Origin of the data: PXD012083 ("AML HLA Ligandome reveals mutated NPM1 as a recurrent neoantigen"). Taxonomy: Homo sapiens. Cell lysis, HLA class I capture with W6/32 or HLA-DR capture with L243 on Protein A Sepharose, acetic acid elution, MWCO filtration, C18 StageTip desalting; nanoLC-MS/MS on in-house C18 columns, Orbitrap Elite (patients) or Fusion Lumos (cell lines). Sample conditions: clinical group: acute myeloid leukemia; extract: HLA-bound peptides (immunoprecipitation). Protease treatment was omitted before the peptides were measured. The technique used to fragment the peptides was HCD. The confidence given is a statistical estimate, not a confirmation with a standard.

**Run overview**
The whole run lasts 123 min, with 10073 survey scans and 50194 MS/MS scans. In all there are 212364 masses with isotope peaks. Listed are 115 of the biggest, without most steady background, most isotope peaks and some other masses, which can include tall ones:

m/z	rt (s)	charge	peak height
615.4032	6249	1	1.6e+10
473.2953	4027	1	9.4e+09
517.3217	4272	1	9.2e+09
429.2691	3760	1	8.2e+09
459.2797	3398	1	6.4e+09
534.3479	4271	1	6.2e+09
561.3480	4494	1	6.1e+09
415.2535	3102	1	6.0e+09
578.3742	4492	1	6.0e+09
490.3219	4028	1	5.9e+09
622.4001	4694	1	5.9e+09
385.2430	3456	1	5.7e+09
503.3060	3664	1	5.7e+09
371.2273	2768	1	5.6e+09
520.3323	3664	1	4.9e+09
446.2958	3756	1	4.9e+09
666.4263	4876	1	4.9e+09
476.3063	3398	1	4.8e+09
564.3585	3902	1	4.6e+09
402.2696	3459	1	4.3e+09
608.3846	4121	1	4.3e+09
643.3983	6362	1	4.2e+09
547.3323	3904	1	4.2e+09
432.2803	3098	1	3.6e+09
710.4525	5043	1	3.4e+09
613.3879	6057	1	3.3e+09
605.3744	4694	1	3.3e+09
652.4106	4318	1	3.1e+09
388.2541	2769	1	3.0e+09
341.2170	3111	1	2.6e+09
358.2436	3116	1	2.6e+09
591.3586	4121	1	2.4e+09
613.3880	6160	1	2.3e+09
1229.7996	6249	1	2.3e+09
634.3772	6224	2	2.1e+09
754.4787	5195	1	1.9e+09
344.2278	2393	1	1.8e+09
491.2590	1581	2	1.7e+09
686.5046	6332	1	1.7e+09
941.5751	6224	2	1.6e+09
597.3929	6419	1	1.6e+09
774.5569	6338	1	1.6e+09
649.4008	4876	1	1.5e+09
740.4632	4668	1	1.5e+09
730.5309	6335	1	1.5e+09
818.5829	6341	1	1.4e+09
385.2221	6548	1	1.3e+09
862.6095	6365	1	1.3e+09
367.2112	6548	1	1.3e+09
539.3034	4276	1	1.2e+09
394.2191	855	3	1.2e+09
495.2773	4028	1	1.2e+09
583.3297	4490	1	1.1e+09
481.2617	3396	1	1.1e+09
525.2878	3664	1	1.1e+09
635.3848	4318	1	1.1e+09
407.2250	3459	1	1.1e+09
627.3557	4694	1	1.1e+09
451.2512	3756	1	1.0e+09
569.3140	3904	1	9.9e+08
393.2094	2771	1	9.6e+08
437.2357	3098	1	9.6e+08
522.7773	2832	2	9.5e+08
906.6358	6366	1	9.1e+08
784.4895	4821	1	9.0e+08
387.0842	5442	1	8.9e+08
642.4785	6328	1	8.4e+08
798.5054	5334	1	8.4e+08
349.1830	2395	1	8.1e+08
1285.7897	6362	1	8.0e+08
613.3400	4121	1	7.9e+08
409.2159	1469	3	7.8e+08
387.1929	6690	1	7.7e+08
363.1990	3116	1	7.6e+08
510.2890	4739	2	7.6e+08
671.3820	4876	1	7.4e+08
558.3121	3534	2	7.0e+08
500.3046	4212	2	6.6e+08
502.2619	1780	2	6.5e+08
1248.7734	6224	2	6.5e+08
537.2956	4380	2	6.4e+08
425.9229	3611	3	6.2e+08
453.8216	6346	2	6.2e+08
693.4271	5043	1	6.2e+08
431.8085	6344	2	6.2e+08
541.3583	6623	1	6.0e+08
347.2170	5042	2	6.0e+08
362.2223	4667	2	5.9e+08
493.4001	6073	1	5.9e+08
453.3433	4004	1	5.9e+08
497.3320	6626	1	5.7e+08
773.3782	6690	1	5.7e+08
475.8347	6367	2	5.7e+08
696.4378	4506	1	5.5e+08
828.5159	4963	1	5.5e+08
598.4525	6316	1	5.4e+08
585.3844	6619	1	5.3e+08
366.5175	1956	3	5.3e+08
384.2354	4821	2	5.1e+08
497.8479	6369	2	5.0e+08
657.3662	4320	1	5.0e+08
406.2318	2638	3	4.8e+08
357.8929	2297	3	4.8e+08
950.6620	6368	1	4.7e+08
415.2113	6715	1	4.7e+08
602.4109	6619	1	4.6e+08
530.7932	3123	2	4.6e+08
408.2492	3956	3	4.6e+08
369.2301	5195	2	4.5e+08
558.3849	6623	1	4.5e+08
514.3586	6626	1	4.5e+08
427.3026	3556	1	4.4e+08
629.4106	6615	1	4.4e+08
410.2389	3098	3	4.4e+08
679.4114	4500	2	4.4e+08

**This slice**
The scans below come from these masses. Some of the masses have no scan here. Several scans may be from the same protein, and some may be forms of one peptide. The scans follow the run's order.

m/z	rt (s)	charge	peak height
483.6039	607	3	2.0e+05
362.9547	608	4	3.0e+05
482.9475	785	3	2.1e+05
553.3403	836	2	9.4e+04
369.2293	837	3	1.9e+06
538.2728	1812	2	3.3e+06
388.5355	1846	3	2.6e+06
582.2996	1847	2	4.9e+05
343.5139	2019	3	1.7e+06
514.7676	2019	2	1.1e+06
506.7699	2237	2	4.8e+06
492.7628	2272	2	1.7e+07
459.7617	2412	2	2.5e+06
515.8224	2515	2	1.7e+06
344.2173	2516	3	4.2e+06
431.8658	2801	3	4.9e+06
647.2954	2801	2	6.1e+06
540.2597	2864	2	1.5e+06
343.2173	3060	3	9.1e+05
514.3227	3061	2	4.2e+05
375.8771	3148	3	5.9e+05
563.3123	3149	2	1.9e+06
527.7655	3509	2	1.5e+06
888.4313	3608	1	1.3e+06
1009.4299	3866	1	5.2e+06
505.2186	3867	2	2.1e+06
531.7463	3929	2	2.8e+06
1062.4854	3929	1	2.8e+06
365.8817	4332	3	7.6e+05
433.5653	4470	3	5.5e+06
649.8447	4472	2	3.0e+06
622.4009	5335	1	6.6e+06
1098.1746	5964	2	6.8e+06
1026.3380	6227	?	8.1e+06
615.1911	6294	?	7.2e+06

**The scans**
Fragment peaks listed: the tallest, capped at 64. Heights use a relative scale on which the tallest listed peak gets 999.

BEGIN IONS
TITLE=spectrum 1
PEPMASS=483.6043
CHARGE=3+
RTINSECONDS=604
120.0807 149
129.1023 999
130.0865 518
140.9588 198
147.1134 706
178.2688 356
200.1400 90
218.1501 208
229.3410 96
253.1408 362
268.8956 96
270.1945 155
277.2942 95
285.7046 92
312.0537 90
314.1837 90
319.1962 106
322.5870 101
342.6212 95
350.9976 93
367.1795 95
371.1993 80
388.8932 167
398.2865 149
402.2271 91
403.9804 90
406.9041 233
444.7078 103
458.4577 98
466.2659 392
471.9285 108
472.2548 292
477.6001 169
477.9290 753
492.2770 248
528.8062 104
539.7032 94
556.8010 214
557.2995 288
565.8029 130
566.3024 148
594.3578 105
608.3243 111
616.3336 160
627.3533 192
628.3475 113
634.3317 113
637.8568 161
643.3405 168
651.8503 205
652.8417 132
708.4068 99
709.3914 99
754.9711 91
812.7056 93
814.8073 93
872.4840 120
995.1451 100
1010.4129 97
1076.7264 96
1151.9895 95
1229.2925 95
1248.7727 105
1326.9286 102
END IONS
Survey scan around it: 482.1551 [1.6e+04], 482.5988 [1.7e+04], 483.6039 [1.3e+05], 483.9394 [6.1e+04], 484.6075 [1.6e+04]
Assignments:
mz,ion
147.1134,y1
218.1501,y2
319.1962,y3
466.2659,y4
594.3578,y5
708.4068,y6
270.1945,b2
398.2865,b3
627.3533,b5
314.1837,b5++
371.1993,b6++
492.2770,b8++
565.8029,b9++
616.3336,b10++
651.8503,b11++
129.1023,y1-H2O
130.0865,y1-NH3
200.1400,y2-H2O
637.8568,y11-H2O++
556.8010,b9-H2O++
557.2995,b9-NH3++
643.3405,b11-NH3++
477.6001,p-H2O+++
477.9290,p-NH3+++
120.0807,imm(F)
566.3024,b9++ 13C
Candidates:
* RLKNDNNKFTAK (99%)
From: AN1-type zinc finger protein 1 (ZFAND1, Q8TCF1)

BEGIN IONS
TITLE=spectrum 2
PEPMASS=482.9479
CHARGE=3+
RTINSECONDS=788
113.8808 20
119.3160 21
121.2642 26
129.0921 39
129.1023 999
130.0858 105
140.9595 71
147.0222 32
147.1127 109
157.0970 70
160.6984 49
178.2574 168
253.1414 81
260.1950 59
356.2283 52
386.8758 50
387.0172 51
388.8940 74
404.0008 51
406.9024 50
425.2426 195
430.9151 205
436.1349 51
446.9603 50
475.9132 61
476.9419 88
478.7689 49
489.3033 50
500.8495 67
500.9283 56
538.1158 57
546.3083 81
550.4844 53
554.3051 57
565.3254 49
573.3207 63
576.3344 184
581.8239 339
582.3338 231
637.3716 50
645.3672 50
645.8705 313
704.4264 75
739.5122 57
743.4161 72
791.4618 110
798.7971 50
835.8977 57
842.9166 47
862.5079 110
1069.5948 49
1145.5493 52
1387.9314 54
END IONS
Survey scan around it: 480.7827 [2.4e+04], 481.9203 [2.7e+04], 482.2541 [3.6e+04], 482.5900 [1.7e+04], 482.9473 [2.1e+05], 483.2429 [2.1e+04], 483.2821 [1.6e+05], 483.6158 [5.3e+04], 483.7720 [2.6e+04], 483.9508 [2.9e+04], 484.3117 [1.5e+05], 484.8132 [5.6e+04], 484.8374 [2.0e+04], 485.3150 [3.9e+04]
Assignments:
mz,ion
147.1127,y1
260.1950,y2
489.3033,y4
576.3344,y5
704.4264,y6
791.4618,y7
546.3083,y10++
581.8239,y11++
645.8705,y12++
430.9151,y12+++
157.0970,b2
356.2283,b4
130.0858,y1-NH3
129.1023,a2
476.9419,p-H2O+++
Candidates:
* GVKATQASKSTQLK (99%)
From: Condensin complex subunit 3 (NCAPG, Q9BPX3)

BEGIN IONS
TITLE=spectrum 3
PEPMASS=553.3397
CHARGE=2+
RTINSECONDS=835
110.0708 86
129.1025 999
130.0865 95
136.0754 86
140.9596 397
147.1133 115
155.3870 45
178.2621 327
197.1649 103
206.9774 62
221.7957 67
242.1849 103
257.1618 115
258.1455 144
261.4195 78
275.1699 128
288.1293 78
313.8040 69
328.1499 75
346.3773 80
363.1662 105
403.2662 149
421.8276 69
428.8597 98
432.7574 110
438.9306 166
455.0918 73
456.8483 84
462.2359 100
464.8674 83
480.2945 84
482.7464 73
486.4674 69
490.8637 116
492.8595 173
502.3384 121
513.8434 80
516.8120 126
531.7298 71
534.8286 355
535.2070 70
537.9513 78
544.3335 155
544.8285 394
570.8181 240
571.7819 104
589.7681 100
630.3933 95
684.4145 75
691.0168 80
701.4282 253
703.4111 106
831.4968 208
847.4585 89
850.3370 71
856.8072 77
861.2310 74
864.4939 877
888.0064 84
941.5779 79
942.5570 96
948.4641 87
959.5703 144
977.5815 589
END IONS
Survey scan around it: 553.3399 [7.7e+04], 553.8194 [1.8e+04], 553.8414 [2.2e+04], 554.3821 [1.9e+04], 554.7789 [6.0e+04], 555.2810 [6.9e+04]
Assignments:
mz,ion
147.1133,y1
275.1699,y2
403.2662,y3
502.3384,y4
630.3933,y5
701.4282,y6
864.4939,y7
432.7574,y7++
977.5815,y8
242.1849,b2
703.4111,b6
831.4968,b7
959.5703,b8
480.2945,b8++
129.1025,y1-H2O
130.0865,y1-NH3
257.1618,y2-H2O
258.1455,y2-NH3
684.4145,y6-NH3
847.4585,y7-NH3
942.5570,b8-NH3
544.3335,p-H2O++
544.8285,p-NH3++
363.1662,internal YAQ
462.2359,internal YAQV
136.0754,imm(Y)
Candidates:
* KLYAQVKQK (99%)
From: E3 ubiquitin-protein ligase ARIH1 (ARIH1, Q9Y4X5)

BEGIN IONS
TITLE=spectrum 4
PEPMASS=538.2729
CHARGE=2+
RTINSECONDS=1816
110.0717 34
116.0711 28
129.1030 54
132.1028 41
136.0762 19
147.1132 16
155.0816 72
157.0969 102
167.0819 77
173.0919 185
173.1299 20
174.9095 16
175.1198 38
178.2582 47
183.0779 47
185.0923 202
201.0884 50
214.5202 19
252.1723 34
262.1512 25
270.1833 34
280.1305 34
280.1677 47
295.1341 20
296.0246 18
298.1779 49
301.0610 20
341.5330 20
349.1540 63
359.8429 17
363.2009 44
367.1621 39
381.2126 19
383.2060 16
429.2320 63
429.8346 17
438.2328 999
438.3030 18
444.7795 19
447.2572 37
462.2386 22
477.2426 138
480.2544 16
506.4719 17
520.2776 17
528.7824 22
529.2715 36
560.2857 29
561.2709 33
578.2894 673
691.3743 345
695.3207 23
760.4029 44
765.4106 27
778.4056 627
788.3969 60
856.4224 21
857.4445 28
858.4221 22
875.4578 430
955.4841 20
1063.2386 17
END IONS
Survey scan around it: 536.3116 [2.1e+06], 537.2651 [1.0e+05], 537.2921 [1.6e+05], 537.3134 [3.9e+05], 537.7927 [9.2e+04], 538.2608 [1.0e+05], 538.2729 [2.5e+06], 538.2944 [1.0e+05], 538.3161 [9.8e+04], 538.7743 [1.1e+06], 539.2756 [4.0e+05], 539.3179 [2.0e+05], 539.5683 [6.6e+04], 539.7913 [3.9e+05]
Assignments:
mz,ion
175.1198,y1
262.1512,y2
363.2009,y3
477.2426,y4
578.2894,y5
691.3743,y6
778.4056,y7
875.4578,y8
438.2328,y8++
201.0884,b2
760.4029,y7-H2O
857.4445,y8-H2O
429.2320,y8-H2O++
183.0779,b2-H2O
280.1305,b3-H2O
367.1621,b4-H2O
173.0919,a2
529.2715,p-H2O++
157.0969,internal PS-CO
167.0819,internal PS-H2O
185.0923,internal PS
280.1677,internal PSI-H2O
298.1779,internal PSI
Candidates:
* EAPSITNTSR (99%)
From: RNA-binding protein 26 (RBM26, Q5T8P6)

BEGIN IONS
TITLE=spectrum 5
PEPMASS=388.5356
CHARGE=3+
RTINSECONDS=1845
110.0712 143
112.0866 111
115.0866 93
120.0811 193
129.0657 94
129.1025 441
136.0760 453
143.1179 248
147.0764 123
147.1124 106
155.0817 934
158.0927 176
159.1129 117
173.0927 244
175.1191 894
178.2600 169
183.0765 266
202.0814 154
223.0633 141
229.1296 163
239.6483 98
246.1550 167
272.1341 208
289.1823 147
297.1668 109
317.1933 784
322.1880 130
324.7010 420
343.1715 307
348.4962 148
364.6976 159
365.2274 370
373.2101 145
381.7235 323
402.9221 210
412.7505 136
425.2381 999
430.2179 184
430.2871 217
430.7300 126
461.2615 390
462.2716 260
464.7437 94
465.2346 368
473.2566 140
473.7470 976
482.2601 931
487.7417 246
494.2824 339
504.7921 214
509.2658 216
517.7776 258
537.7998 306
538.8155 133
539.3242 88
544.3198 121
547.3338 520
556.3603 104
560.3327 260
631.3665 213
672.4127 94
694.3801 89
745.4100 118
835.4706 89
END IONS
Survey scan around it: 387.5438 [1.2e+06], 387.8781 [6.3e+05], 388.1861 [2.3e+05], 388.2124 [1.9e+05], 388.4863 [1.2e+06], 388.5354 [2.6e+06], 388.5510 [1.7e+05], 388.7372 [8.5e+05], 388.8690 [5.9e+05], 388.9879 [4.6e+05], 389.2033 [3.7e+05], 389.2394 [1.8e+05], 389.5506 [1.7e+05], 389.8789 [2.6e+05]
Assignments:
mz,ion
175.1191,y1
322.1880,y2
239.6483,y3++
289.1823,y4++
324.7010,y5++
381.7235,y6++
425.2381,y7++
482.2601,y8++
517.7776,y9++
158.0927,y1-NH3
461.2615,y3-NH3
560.3327,y4-NH3
631.3665,y5-NH3
745.4100,y6-NH3
373.2101,y6-NH3++
473.2566,y8-H2O++
473.7470,y8-NH3++
509.2658,y9-NH3++
183.0765,b2-H2O
173.0927,a2
202.0814,internal NS
112.0866,imm(R-NH3)
120.0811,imm(F)
Candidates:
* EANSNAVRFR (99%)
From: Condensin complex subunit 3 (NCAPG, Q9BPX3)

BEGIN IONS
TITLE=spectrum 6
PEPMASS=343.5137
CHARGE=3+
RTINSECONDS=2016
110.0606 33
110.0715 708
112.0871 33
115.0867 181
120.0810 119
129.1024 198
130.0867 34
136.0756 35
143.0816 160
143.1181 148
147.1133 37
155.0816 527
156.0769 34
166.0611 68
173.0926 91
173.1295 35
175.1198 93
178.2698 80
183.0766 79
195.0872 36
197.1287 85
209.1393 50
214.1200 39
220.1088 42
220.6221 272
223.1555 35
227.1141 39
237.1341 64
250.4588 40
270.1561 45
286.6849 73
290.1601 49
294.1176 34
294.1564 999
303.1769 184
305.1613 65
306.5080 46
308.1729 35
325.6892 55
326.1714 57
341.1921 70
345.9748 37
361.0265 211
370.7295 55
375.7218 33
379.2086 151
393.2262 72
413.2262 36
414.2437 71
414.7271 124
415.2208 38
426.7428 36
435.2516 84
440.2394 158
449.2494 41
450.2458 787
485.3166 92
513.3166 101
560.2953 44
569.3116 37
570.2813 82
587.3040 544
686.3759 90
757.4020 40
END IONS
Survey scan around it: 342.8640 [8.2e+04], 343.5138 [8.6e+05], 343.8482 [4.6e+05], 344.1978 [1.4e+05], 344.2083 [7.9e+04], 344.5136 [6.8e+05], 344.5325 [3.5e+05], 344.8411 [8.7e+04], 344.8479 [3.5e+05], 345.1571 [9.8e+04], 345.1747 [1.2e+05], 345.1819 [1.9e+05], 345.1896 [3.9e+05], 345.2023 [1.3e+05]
Assignments:
mz,ion
393.2262,y3
450.2458,y4
587.3040,y5
294.1564,y5++
686.3759,y6
379.2086,y7++
414.7271,y8++
305.1613,y2-NH3
570.2813,y5-NH3
183.0766,b2-H2O
173.0926,a2
115.0867,internal AA-CO
143.0816,internal AA
195.0872,internal HG
209.1393,internal VH-CO
214.1200,internal AAA
237.1341,internal VH
308.1729,internal AVH
110.0715,imm(H)
112.0871,imm(R-NH3)
120.0810,imm(F)
Candidates:
* EAAAVHGARF (99%)
From: RNA-binding protein 26 (RBM26, Q5T8P6)

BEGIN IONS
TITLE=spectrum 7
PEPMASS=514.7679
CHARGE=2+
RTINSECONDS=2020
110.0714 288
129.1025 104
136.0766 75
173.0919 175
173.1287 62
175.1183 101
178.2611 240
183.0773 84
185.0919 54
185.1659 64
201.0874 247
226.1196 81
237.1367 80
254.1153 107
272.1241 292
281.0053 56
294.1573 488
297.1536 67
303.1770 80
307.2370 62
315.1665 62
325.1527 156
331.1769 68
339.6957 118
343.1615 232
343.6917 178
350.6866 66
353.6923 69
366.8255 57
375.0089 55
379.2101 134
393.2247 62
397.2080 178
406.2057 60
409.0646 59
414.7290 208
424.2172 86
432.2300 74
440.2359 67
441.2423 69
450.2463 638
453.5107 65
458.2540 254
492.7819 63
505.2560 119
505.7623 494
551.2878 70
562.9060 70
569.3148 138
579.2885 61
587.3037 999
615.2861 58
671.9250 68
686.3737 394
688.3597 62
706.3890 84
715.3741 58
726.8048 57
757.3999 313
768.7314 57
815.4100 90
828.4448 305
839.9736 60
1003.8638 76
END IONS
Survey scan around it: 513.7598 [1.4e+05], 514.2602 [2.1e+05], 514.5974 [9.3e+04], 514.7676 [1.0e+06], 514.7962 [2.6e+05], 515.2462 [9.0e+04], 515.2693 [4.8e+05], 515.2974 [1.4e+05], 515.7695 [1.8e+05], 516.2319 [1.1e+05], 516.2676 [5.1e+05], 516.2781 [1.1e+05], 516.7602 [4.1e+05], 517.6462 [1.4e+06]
Same neutral mass as scan 6, at another charge and at about the same time. The peaks in common include scan 6's y3, y4, y5, y5++, y6, y7++ and y8++.
Assignments:
mz,ion
393.2247,y3
450.2463,y4
587.3037,y5
294.1573,y5++
686.3737,y6
343.6917,y6++
757.3999,y7
379.2101,y7++
828.4448,y8
414.7290,y8++
201.0874,b2
272.1241,b3
343.1615,b4
579.2885,b6
432.2300,b9++
183.0773,b2-H2O
254.1153,b3-H2O
325.1527,b4-H2O
424.2172,b5-H2O
173.0919,a2
315.1665,a4
505.7623,p-H2O++
237.1367,internal VH
110.0714,imm(H)
Candidates:
* EAAAVHGARF (99%)
From: RNA-binding protein 26 (RBM26, Q5T8P6)

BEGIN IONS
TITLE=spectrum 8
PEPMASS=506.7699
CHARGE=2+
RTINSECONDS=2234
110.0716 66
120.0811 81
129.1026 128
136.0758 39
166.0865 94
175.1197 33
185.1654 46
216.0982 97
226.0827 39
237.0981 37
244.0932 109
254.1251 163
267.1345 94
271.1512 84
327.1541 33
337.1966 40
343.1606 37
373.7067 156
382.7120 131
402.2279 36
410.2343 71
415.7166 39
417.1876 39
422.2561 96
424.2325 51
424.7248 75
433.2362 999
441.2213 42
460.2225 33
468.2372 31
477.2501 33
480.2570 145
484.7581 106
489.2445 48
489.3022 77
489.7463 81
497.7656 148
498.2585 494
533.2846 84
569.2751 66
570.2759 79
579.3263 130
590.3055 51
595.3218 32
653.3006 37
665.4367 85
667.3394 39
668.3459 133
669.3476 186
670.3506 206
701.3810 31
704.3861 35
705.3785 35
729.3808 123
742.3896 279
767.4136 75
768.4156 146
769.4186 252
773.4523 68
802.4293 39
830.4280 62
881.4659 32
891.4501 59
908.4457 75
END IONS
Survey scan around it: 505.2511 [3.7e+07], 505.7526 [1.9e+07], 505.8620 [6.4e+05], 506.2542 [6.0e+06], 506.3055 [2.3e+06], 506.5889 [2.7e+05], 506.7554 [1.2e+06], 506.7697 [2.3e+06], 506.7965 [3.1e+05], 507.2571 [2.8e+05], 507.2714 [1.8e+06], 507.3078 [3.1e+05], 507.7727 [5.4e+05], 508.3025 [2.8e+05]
Assignments:
mz,ion
166.0865,y1
267.1345,y2
480.2570,y4
579.3263,y5
742.3896,y6
271.1512,b2
533.2846,b4
590.3055,b5
373.7067,b6++
424.2325,b7++
881.4659,y7-NH3
254.1251,b2-NH3
417.1876,b3-NH3
729.3808,b6-NH3
830.4280,b7-NH3
415.7166,b7-NH3++
497.7656,p-H2O++
498.2585,p-NH3++
120.0811,imm(F)
136.0758,imm(Y)
Candidates:
* NRYVGRTF (99%)
From: Amidophosphoribosyltransferase (PPAT, Q06203)

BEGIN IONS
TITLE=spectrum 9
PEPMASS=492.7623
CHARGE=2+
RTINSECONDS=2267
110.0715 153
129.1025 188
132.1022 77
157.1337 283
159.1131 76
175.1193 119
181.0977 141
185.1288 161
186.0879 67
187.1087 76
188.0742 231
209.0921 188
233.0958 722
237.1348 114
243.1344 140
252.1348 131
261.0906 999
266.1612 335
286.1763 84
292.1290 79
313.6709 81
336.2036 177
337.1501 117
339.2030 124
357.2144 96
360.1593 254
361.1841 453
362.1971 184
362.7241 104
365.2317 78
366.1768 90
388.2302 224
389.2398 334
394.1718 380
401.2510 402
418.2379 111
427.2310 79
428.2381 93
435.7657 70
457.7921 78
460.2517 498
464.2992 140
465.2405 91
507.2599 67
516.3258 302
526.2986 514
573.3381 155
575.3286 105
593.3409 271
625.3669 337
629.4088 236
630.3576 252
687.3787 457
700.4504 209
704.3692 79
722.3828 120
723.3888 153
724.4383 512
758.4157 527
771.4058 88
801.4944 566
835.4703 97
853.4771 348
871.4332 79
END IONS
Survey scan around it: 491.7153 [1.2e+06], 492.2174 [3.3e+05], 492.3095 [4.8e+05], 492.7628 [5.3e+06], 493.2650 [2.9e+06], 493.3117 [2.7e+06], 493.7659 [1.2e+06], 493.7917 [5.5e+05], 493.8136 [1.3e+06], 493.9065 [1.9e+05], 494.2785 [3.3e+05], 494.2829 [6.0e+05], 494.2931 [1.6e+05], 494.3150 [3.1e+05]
Assignments:
mz,ion
132.1022,y1
389.2398,y3
526.2986,y4
625.3669,y5
724.4383,y6
362.7241,y6++
853.4771,y7
261.0906,b2
360.1593,b3
243.1344,y2-H2O
835.4703,y7-H2O
418.2379,y7-H2O++
233.0958,a2
336.2036,internal VVH
365.2317,internal VHK
464.2992,internal VVHK
110.0715,imm(H)
Candidates:
* MEVVHKEL (99%)
From: Protein downstream neighbor of Son (DONSON, Q9NYP3)
Likely also present: EPAGGLVGER, 2+, precursor 492.76. Ions: y1 175.1193, y3 361.1841, y4 460.2517, y5 573.3381, y6 630.3576, y7 687.3787, y8 758.4157

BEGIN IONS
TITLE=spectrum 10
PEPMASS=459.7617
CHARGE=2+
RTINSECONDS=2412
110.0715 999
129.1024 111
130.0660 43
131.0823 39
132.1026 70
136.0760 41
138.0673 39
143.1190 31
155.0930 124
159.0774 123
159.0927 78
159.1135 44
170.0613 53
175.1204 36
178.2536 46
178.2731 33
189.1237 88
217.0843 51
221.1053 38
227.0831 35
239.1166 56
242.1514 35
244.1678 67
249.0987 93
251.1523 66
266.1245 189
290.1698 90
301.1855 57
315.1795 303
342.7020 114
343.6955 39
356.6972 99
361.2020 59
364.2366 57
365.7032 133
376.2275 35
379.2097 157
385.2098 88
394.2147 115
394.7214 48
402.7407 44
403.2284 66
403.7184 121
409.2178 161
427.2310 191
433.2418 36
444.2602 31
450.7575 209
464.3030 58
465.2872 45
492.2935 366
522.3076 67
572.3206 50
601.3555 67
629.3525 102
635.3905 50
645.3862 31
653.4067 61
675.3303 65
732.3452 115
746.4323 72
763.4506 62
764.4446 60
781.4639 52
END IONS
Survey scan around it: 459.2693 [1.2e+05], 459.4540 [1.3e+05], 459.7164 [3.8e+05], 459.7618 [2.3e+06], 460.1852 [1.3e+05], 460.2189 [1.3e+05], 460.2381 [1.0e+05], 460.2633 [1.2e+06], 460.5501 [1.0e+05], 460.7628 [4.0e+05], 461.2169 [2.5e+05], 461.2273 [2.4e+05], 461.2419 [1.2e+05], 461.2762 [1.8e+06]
Assignments:
mz,ion
132.1026,y1
189.1237,y2
290.1698,y3
427.2310,y4
653.4067,y6
781.4639,y7
266.1245,b2
379.2097,b3
492.2935,b4
629.3525,b5
315.1795,b5++
365.7032,b6++
394.2147,b7++
409.2178,y4-H2O
522.3076,y5-H2O
635.3905,y6-H2O
763.4506,y7-H2O
249.0987,b2-NH3
361.2020,b3-H2O
356.6972,b6-H2O++
385.2098,b7-H2O++
601.3555,a5
450.7575,p-H2O++
131.0823,internal TG-CO
159.0774,internal TG
221.1053,internal HT-H2O
239.1166,internal HT
242.1514,internal QI
251.1523,internal IH
364.2366,internal IIH
110.0715,imm(H)
Candidates:
* HQIIHTGL (99%)
From: Zinc finger protein 33B (ZNF33B, Q06732)

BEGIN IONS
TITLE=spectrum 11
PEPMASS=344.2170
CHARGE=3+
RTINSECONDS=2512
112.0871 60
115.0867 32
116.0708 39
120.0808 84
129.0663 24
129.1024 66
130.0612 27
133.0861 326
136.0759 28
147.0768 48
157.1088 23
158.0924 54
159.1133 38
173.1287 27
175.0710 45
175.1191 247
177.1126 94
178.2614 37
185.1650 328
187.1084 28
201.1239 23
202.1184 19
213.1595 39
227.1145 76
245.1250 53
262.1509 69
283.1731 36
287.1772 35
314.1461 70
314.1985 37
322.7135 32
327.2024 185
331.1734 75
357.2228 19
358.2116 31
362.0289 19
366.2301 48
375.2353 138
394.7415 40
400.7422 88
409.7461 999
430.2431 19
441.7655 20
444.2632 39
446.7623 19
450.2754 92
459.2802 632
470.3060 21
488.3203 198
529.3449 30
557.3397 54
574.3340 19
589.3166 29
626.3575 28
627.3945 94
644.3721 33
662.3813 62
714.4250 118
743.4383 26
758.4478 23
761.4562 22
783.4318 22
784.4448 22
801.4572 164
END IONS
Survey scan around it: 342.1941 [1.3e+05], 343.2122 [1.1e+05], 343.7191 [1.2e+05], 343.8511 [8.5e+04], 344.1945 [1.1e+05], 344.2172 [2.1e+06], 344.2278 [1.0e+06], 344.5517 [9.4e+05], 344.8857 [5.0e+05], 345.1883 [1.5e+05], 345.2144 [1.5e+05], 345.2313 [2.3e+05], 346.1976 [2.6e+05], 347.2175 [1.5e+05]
Assignments:
mz,ion
175.1191,y1
262.1509,y2
375.2353,y3
488.3203,y4
322.7135,y5++
366.2301,y6++
409.7461,y7++
459.2802,y8++
213.1595,b2
157.1088,y1-H2O
158.0924,y1-NH3
245.1250,y2-NH3
357.2228,y3-H2O
358.2116,y3-NH3
470.3060,y4-H2O
627.3945,y5-NH3
314.1985,y5-NH3++
714.4250,y6-NH3
801.4572,y7-NH3
400.7422,y7-H2O++
450.2754,y8-H2O++
185.1650,a2
147.0768,internal SS-CO
159.1133,internal VS-CO
173.1287,internal LS-CO
175.0710,internal SS
187.1084,internal VS
201.1239,internal LS
331.1734,internal SSR
430.2431,internal VSSR
112.0871,imm(R-NH3)
Candidates:
* LVSSRILSR (99%)
From: Condensin complex subunit 3 (NCAPG, Q9BPX3)

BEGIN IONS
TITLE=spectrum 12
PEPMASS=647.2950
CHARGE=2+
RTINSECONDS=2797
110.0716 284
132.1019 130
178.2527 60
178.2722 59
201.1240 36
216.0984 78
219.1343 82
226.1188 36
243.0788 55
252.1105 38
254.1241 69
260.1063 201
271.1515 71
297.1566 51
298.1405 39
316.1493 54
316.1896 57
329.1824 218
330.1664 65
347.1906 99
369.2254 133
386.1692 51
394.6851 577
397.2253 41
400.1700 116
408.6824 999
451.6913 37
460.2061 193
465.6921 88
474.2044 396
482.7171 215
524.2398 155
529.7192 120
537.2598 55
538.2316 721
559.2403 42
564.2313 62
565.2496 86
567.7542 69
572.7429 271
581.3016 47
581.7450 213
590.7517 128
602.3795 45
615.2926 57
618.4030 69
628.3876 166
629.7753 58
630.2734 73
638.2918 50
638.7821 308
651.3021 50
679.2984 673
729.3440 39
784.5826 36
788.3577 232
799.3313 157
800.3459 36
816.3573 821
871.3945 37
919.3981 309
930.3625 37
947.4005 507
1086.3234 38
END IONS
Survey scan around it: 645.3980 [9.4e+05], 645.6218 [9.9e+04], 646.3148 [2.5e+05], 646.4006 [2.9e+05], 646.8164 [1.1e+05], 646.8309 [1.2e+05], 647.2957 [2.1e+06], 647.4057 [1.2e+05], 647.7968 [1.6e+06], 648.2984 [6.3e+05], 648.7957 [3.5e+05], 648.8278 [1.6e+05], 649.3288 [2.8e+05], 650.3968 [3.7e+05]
Assignments:
mz,ion
132.1019,y1
219.1343,y2
347.1906,y3
615.2926,y5
271.1515,b2
565.2496,b4
679.2984,b5
816.3573,b6
408.6824,b6++
947.4005,b7
474.2044,b7++
538.2316,b8++
581.7450,b9++
201.1240,y2-H2O
329.1824,y3-H2O
330.1664,y3-NH3
254.1241,b2-NH3
799.3313,b6-NH3
400.1700,b6-NH3++
465.6921,b7-NH3++
529.7192,b8-NH3++
572.7429,b9-H2O++
537.2598,a4
651.3021,a5
788.3577,a6
919.3981,a7
638.2918,p-H2O++
638.7821,p-NH3++
216.0984,internal QS
252.1105,internal NH
260.1063,internal MQ
110.0716,imm(H)
Candidates:
* NRYMNHMQSL (99%)
From: E3 ubiquitin-protein ligase ARIH1 (ARIH1, Q9Y4X5)

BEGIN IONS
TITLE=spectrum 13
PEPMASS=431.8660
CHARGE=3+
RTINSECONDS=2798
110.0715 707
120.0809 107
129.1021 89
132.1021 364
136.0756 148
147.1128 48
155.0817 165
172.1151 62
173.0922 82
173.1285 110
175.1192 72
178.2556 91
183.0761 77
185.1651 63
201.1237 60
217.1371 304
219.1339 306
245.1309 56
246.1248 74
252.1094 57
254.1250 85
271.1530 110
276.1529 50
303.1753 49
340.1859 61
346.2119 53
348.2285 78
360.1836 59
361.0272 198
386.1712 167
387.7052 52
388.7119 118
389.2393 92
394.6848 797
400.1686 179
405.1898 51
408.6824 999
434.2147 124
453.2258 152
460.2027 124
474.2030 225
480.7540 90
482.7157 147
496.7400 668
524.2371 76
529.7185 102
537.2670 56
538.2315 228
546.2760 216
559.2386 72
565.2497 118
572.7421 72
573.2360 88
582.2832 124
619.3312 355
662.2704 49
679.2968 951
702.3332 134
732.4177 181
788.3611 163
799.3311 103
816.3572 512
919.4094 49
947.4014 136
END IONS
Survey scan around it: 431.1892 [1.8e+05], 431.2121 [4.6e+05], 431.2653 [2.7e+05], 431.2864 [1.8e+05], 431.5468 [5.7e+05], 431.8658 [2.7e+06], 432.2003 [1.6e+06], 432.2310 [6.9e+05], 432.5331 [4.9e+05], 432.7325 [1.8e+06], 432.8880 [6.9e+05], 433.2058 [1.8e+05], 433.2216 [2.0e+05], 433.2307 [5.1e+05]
Same neutral mass as scan 12, in a different charge state and at about the same time. The peaks in common include scan 12's b5, b6, b6++, b7, b7++, b8++, y1 and y2.
Assignments:
mz,ion
132.1021,y1
219.1339,y2
271.1530,b2
434.2147,b3
565.2497,b4
679.2968,b5
816.3572,b6
408.6824,b6++
947.4014,b7
474.2030,b7++
538.2315,b8++
201.1237,y2-H2O
254.1250,b2-NH3
662.2704,b5-NH3
799.3311,b6-NH3
400.1686,b6-NH3++
529.7185,b8-NH3++
572.7421,b9-H2O++
573.2360,b9-NH3++
788.3611,a6
252.1094,internal NH
110.0715,imm(H)
136.0756,imm(Y)
Candidates:
* NRYMNHMQSL (99%)
From: E3 ubiquitin-protein ligase ARIH1 (ARIH1, Q9Y4X5)

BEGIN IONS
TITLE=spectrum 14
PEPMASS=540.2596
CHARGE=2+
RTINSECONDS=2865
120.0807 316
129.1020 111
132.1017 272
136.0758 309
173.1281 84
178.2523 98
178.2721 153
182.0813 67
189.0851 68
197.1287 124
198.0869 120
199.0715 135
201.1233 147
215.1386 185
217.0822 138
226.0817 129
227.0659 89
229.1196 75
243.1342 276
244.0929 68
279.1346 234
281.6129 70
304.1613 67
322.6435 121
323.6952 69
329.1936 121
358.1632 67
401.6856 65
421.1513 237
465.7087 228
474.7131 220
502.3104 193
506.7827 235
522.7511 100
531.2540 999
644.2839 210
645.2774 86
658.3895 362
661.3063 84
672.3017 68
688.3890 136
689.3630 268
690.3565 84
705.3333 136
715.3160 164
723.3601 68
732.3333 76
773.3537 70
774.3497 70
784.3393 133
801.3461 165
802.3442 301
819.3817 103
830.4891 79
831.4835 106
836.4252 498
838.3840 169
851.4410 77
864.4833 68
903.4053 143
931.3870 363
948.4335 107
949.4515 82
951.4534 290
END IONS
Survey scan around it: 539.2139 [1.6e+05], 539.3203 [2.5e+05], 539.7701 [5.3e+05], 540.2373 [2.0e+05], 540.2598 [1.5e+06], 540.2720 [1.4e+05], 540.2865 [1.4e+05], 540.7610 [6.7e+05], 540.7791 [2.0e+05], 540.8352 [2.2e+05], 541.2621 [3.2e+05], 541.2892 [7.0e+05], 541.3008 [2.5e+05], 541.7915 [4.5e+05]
Assignments:
mz,ion
132.1017,y1
689.3630,y6
836.4252,y7
951.4534,y8
244.0929,b2
661.3063,b5
732.3333,b6
819.3817,b7
948.4335,b8
474.7131,b8++
243.1342,y2-H2O
226.0817,b2-H2O
227.0659,b2-NH3
644.2839,b5-NH3
322.6435,b5-NH3++
715.3160,b6-NH3
358.1632,b6-NH3++
802.3442,b7-NH3
931.3870,b8-NH3
465.7087,b8-H2O++
531.2540,p-H2O++
199.0715,internal SE-H2O
217.0822,internal SE
120.0807,imm(F)
Candidates:
* QDFNRASEL (99%)
From: Condensin complex subunit 3 (NCAPG, Q9BPX3)

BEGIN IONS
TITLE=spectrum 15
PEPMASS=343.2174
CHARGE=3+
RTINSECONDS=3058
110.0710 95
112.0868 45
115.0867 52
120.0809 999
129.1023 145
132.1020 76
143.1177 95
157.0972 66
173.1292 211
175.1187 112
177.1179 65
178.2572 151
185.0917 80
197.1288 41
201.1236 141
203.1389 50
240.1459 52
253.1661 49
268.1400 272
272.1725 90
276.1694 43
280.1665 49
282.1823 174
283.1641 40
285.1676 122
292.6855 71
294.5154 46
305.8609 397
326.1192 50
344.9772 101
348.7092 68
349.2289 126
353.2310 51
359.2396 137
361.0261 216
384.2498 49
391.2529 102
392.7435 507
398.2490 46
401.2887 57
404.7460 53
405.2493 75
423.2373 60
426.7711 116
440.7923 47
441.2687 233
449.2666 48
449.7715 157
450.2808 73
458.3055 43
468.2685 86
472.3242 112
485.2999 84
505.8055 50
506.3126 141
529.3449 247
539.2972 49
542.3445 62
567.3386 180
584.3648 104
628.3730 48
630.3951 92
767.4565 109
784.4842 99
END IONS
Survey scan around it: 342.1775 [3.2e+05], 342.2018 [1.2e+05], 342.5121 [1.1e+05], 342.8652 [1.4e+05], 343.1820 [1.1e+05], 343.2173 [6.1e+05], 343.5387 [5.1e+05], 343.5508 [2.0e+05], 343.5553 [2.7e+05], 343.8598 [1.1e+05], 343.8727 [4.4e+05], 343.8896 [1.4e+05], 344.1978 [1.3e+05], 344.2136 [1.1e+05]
Assignments:
mz,ion
132.1020,y1
203.1389,y2
359.2396,y3
472.3242,y4
529.3449,y5
630.3951,y6
285.1676,b2
398.2490,b3
268.1400,b2-NH3
539.2972,b5-NH3
404.7460,b7-NH3++
112.0868,imm(R-NH3)
Candidates:
* QRITGLRAL (99%)
From: Dipeptidyl peptidase 2 (DPP7, Q9UHL4)

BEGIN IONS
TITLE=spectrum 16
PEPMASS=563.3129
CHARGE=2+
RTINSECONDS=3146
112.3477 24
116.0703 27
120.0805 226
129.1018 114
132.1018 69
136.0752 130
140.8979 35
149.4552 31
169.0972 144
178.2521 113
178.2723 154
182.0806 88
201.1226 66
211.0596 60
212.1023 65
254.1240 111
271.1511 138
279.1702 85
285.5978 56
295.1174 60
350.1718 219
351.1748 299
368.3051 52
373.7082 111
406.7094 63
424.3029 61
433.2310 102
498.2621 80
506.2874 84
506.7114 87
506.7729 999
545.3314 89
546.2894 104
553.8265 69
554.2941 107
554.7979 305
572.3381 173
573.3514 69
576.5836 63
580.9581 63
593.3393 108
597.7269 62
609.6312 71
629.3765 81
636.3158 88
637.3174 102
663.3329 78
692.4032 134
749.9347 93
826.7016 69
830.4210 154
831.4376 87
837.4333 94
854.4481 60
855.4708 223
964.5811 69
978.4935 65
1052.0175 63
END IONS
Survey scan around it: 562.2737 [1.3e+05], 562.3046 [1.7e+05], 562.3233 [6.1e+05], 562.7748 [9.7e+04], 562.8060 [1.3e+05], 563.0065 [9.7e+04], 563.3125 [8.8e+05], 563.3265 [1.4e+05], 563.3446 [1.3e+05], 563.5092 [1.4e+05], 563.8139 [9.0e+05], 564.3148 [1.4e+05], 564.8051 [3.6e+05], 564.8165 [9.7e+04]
Against scan 8, the neutral mass is about 113.09 Da heavier. Shared peaks include scan 8's b2 and b6++. Shifted by that mass: that scan's y1 to 279.1702 (y2 here), y4 to 593.3393 (y5 here), y5 to 692.4032 (y6 here), y6 to 855.4708 (y7 here).
Assignments:
mz,ion
132.1018,y1
279.1702,y2
593.3393,y5
692.4032,y6
855.4708,y7
506.2874,y8++
271.1511,b2
373.7082,b6++
254.1240,b2-NH3
830.4210,b7-NH3
554.7979,p-NH3++
120.0805,imm(F)
136.0752,imm(Y)
Candidates:
* NRYVGRTFI (99%)
From: Amidophosphoribosyltransferase (PPAT, Q06203)

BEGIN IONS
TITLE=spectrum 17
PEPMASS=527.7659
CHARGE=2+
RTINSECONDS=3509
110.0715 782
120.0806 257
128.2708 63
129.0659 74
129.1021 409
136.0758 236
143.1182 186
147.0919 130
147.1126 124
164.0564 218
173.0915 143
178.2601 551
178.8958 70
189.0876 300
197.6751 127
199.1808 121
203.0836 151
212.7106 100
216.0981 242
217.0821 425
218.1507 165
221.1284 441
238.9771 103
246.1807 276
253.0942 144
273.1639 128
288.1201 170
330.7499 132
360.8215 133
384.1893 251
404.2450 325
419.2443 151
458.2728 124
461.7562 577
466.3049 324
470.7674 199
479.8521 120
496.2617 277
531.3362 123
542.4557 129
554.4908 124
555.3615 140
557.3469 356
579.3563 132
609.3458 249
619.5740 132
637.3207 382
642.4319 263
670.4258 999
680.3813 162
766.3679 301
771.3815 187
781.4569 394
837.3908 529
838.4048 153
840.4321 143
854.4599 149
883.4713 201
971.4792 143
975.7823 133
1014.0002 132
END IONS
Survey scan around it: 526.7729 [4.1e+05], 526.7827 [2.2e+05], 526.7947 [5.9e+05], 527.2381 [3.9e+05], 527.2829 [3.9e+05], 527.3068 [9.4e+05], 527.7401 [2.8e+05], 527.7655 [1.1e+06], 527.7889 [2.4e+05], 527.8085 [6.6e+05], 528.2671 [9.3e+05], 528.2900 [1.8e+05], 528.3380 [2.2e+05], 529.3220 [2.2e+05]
Assignments:
mz,ion
147.1126,y1
218.1507,y2
496.2617,y4
609.3458,y5
680.3813,y6
288.1201,b3
837.3908,b8
129.1021,y1-H2O
173.0915,a2
120.0806,imm(F)
Candidates:
* EASSALFMAK (99%)
From: General transcription factor IIF subunit 1 (GTF2F1, P35269)

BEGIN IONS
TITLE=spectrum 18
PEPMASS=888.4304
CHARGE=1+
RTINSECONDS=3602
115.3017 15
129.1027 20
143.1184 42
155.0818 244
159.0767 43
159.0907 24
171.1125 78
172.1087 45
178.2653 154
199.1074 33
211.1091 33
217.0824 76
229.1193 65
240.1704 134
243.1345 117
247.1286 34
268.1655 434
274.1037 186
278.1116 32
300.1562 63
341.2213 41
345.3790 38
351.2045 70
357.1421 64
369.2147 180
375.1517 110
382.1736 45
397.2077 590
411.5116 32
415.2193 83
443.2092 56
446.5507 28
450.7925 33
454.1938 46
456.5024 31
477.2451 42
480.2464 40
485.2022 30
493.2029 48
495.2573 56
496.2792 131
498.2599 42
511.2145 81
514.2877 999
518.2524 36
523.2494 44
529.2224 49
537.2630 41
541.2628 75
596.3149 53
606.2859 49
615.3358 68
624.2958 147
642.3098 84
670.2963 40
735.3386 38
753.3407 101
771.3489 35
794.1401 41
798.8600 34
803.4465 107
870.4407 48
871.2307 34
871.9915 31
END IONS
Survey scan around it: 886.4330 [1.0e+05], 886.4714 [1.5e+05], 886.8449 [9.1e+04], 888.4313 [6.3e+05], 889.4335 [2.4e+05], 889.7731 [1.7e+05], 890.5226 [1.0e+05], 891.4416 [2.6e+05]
Assignments:
mz,ion
247.1286,y2
514.2877,y5
615.3358,y6
159.0767,b2
274.1037,b3
375.1517,b4
529.2224,b6
642.3098,b7
771.3489,b8
229.1193,y2-H2O
496.2792,y5-H2O
357.1421,b4-H2O
454.1938,b5-H2O
511.2145,b6-H2O
624.2958,b7-H2O
753.3407,b8-H2O
268.1655,internal PGL
300.1562,internal GLE
369.2147,internal TPGL
397.2077,internal PGLE
Candidates:
* TGDTPGLEV (99%)
From: Zinc finger C3HC-type protein 1 (ZC3HC1, Q86WB0)

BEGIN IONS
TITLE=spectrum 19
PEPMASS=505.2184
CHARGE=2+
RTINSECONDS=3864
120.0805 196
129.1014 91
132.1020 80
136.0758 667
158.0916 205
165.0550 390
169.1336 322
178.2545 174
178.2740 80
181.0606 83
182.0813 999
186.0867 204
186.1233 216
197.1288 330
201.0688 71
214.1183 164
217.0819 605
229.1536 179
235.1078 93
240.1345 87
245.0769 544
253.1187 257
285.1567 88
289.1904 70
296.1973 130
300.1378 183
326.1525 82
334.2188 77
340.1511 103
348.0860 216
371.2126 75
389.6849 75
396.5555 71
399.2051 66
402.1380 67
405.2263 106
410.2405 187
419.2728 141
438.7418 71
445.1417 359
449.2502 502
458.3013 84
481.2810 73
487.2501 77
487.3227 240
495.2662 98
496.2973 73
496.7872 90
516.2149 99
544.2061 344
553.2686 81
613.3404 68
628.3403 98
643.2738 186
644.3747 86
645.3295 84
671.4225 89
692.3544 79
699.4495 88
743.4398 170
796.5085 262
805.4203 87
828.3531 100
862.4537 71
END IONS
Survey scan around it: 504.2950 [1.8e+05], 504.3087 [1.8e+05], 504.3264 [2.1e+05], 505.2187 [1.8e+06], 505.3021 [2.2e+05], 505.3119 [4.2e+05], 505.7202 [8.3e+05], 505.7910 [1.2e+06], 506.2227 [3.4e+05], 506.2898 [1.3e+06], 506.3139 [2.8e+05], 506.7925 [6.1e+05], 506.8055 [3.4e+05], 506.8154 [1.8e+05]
Assignments:
mz,ion
182.0813,y1
253.1187,y2
245.0769,b2
348.0860,b3
445.1417,b4
544.2061,b5
643.2738,b6
828.3531,b8
235.1078,y2-H2O
645.3295,y6-NH3
217.0819,a2
516.2149,a5
285.1567,internal VNA
296.1973,internal PVV
300.1378,internal CPV
399.2051,internal CPVV
410.2405,internal PVVN
136.0758,imm(Y)
Candidates:
* DECPVVNAY (99%)
From: Condensin complex subunit 3 (NCAPG, Q9BPX3)

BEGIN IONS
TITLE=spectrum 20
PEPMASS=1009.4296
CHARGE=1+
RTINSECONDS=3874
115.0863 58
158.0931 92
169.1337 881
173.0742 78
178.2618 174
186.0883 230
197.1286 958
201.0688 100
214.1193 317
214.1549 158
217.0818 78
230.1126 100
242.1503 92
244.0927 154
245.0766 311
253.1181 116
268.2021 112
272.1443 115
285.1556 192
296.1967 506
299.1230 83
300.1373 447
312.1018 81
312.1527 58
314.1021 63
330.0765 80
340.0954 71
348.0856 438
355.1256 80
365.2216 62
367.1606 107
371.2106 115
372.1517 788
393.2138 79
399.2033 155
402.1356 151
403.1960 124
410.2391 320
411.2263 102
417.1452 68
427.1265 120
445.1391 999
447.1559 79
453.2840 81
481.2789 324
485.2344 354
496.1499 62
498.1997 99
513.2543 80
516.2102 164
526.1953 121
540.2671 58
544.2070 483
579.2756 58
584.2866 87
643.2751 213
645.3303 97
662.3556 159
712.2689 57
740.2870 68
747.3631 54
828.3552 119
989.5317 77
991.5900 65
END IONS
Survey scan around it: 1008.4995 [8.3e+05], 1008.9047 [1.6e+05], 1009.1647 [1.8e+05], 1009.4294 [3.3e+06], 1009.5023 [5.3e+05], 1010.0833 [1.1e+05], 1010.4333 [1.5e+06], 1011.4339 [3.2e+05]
Same neutral mass as scan 19, at another charge and at about the same time. The peaks in common include scan 19's b2, b3, b4, b5, b6, b8 and y2.
Assignments:
mz,ion
253.1181,y2
367.1606,y3
662.3556,y6
245.0766,b2
348.0856,b3
445.1391,b4
544.2070,b5
643.2751,b6
828.3552,b8
645.3303,y6-NH3
427.1265,b4-H2O
526.1953,b5-H2O
740.2870,b7-NH3
217.0818,a2
417.1452,a4
516.2102,a5
285.1556,internal VNA
296.1967,internal PVV
300.1373,internal CPV
399.2033,internal CPVV
410.2391,internal PVVN
481.2789,internal PVVNA
Candidates:
* DECPVVNAY (99%)
From: Condensin complex subunit 3 (NCAPG, Q9BPX3)

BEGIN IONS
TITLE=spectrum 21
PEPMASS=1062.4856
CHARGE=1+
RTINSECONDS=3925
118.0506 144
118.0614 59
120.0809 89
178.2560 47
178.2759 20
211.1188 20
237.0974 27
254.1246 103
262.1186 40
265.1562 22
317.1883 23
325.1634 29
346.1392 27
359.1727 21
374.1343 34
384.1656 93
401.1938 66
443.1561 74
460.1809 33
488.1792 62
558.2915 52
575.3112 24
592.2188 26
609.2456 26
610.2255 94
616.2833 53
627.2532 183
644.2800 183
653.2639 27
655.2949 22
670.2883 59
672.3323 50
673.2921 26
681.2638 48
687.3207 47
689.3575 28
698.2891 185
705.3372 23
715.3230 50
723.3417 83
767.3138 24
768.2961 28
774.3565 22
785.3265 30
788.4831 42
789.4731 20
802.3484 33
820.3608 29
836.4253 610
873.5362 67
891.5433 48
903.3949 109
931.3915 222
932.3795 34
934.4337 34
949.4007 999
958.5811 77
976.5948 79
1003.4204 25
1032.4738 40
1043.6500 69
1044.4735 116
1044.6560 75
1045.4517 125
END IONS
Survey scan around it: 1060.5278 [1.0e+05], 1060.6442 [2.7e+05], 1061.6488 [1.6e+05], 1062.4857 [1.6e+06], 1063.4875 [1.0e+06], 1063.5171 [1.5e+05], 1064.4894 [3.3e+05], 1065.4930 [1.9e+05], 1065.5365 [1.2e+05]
Compared with scan 14, this peptide measures about 17.03 Da lighter. The peaks in common include scan 14's y6 and y7. Moved by the same mass: that scan's b5 to 644.2800, b6 to 715.3230, b7 to 802.3484, b8 to 931.3915.
Assignments:
mz,ion
575.3112,y5
689.3575,y6
836.4253,y7
374.1343,b3
488.1792,b4
644.2800,b5
715.3230,b6
802.3484,b7
931.3915,b8
558.2915,y5-NH3
672.3323,y6-NH3
934.4337,y8-NH3
627.2532,b5-NH3
698.2891,b6-NH3
785.3265,b7-NH3
346.1392,a3
460.1809,a4
616.2833,a5
687.3207,a6
774.3565,a7
903.3949,a8
1044.4735,p-H2O
1045.4517,p-NH3
262.1186,internal FN
120.0809,imm(F)
Candidates:
* (pyro)-QDFNRASEL (99%)
From: Condensin complex subunit 3 (NCAPG, Q9BPX3)

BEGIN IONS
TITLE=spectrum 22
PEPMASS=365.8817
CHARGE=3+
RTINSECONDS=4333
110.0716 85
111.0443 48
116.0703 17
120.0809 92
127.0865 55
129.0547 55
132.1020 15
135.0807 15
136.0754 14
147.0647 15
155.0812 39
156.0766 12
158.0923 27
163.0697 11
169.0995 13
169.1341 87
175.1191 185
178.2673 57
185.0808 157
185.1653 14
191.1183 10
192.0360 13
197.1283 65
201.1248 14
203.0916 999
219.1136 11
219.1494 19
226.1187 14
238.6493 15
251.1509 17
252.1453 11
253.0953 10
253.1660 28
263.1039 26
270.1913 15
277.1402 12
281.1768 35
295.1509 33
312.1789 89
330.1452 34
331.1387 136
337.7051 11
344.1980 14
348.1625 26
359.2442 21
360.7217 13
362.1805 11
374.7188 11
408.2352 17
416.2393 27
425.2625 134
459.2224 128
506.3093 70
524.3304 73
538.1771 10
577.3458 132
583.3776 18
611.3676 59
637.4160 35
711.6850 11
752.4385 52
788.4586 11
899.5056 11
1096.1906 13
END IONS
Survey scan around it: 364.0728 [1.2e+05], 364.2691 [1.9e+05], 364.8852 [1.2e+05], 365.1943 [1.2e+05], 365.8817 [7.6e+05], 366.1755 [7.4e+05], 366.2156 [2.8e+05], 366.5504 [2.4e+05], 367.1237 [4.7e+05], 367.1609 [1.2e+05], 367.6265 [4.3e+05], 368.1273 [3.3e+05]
Assignments:
mz,ion
175.1191,y1
312.1789,y2
425.2625,y3
524.3304,y4
637.4160,y5
752.4385,y6
899.5056,y7
197.1283,b2
344.1980,b3
459.2224,b4
158.0923,y1-NH3
295.1509,y2-NH3
408.2352,y3-NH3
169.1341,a2
110.0716,imm(H)
120.0809,imm(F)
Candidates:
* PVFDIVIHR (99%)
From: Mediator of RNA polymerase II transcription subunit 23 (MED23, Q9ULK4)

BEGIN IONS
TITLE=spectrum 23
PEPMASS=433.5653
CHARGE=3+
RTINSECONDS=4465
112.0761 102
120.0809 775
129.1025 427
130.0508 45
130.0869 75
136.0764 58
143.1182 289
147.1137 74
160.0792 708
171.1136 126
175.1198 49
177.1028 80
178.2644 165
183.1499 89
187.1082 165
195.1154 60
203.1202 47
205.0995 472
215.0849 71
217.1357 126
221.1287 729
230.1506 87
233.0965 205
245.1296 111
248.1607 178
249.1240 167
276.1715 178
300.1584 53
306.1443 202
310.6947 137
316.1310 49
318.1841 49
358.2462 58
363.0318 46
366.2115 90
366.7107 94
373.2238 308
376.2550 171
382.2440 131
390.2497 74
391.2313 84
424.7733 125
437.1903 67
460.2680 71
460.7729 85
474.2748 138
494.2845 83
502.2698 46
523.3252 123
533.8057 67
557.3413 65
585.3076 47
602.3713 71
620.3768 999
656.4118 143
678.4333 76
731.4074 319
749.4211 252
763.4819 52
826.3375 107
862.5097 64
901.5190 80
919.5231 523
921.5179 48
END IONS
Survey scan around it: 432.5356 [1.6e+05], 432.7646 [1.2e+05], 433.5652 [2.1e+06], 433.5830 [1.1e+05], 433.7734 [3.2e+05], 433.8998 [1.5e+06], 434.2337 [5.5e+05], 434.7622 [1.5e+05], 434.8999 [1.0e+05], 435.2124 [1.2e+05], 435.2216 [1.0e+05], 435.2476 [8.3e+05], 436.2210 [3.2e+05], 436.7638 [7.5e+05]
Assignments:
mz,ion
147.1137,y1
248.1607,y2
376.2550,y3
523.3252,y4
620.3768,y5
310.6947,y5++
749.4211,y6
862.5097,y7
919.5231,y8
460.2680,y8++
533.8057,y9++
233.0965,b2
437.1903,b4
129.1025,y1-H2O
130.0869,y1-NH3
230.1506,y2-H2O
358.2462,y3-H2O
602.3713,y5-H2O
731.4074,y6-H2O
366.2115,y6-H2O++
901.5190,y8-H2O
215.0849,b2-H2O
205.0995,a2
143.1182,internal GI-CO
171.1136,internal GI
217.1357,internal PF-CO
221.1287,internal TF-CO
245.1296,internal PF
249.1240,internal TF
276.1715,internal FK
300.1584,internal GIE
306.1443,internal TFG
318.1841,internal FGI
373.2238,internal PFK
474.2748,internal PFKT
502.2698,internal EPFK
120.0809,imm(F)
Candidates:
* MTFGIEPFKTK (99%)
From: Condensin complex subunit 3 (NCAPG, Q9BPX3)

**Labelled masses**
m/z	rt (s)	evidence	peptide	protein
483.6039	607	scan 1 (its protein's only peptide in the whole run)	RLKNDNNKFTAK	ZFAND1 (rests on one peptide)
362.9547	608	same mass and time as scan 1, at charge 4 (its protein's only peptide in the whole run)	RLKNDNNKFTAK	ZFAND1 (rests on one peptide)
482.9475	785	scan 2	GVKATQASKSTQLK	NCAPG
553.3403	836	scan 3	KLYAQVKQK	ARIH1
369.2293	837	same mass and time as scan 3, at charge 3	KLYAQVKQK	ARIH1
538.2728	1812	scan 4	EAPSITNTSR	RBM26
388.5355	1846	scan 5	EANSNAVRFR	NCAPG
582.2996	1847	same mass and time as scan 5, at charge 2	EANSNAVRFR	NCAPG
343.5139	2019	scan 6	EAAAVHGARF	RBM26
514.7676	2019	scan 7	EAAAVHGARF	RBM26
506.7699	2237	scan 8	NRYVGRTF	PPAT
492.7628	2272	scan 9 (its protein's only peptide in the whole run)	MEVVHKEL	DONSON (rests on one peptide)
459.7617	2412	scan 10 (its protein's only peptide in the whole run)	HQIIHTGL	ZNF33B (rests on one peptide)
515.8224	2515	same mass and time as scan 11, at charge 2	LVSSRILSR	NCAPG
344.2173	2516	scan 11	LVSSRILSR	NCAPG
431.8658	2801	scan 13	NRYMNHMQSL	ARIH1
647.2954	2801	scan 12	NRYMNHMQSL	ARIH1
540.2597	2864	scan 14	QDFNRASEL	NCAPG
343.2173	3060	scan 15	QRITGLRAL	DPP7
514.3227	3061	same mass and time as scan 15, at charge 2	QRITGLRAL	DPP7
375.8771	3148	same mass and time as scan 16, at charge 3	NRYVGRTFI	PPAT
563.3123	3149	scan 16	NRYVGRTFI	PPAT
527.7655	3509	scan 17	EASSALFMAK	GTF2F1
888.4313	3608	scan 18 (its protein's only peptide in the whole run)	TGDTPGLEV	ZC3HC1 (rests on one peptide)
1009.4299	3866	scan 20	DECPVVNAY	NCAPG
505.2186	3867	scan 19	DECPVVNAY	NCAPG
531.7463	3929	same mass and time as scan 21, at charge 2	(pyro)-QDFNRASEL	NCAPG
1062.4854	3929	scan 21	(pyro)-QDFNRASEL	NCAPG
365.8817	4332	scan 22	PVFDIVIHR	MED23
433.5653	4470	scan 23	MTFGIEPFKTK	NCAPG
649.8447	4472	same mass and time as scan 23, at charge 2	MTFGIEPFKTK	NCAPG
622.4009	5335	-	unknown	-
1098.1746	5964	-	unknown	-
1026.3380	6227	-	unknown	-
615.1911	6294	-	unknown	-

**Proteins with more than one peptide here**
- Scans 2, 5, 11, 14, 19, 20, 21 and 23: 6 peptides of Condensin complex subunit 3 (NCAPG, Q9BPX3). These scans cover residues 108-117, 175-183, 513-521, 650-660, 724-732 and 935-948 of its 1015 residues.
- Scans 3, 12 and 13: 2 peptides of E3 ubiquitin-protein ligase ARIH1 (ARIH1, Q9Y4X5). These scans cover residues 419-428 and 433-441 of its 557 residues.
- Scans 4, 6 and 7: 2 peptides of RNA-binding protein 26 (RBM26, Q5T8P6). These scans cover residues 436-445 and 939-948 of its 1007 residues.
- Scans 8 and 16: 2 peptides of Amidophosphoribosyltransferase (PPAT, Q06203). These scans cover residues 350-358 of its 517 residues.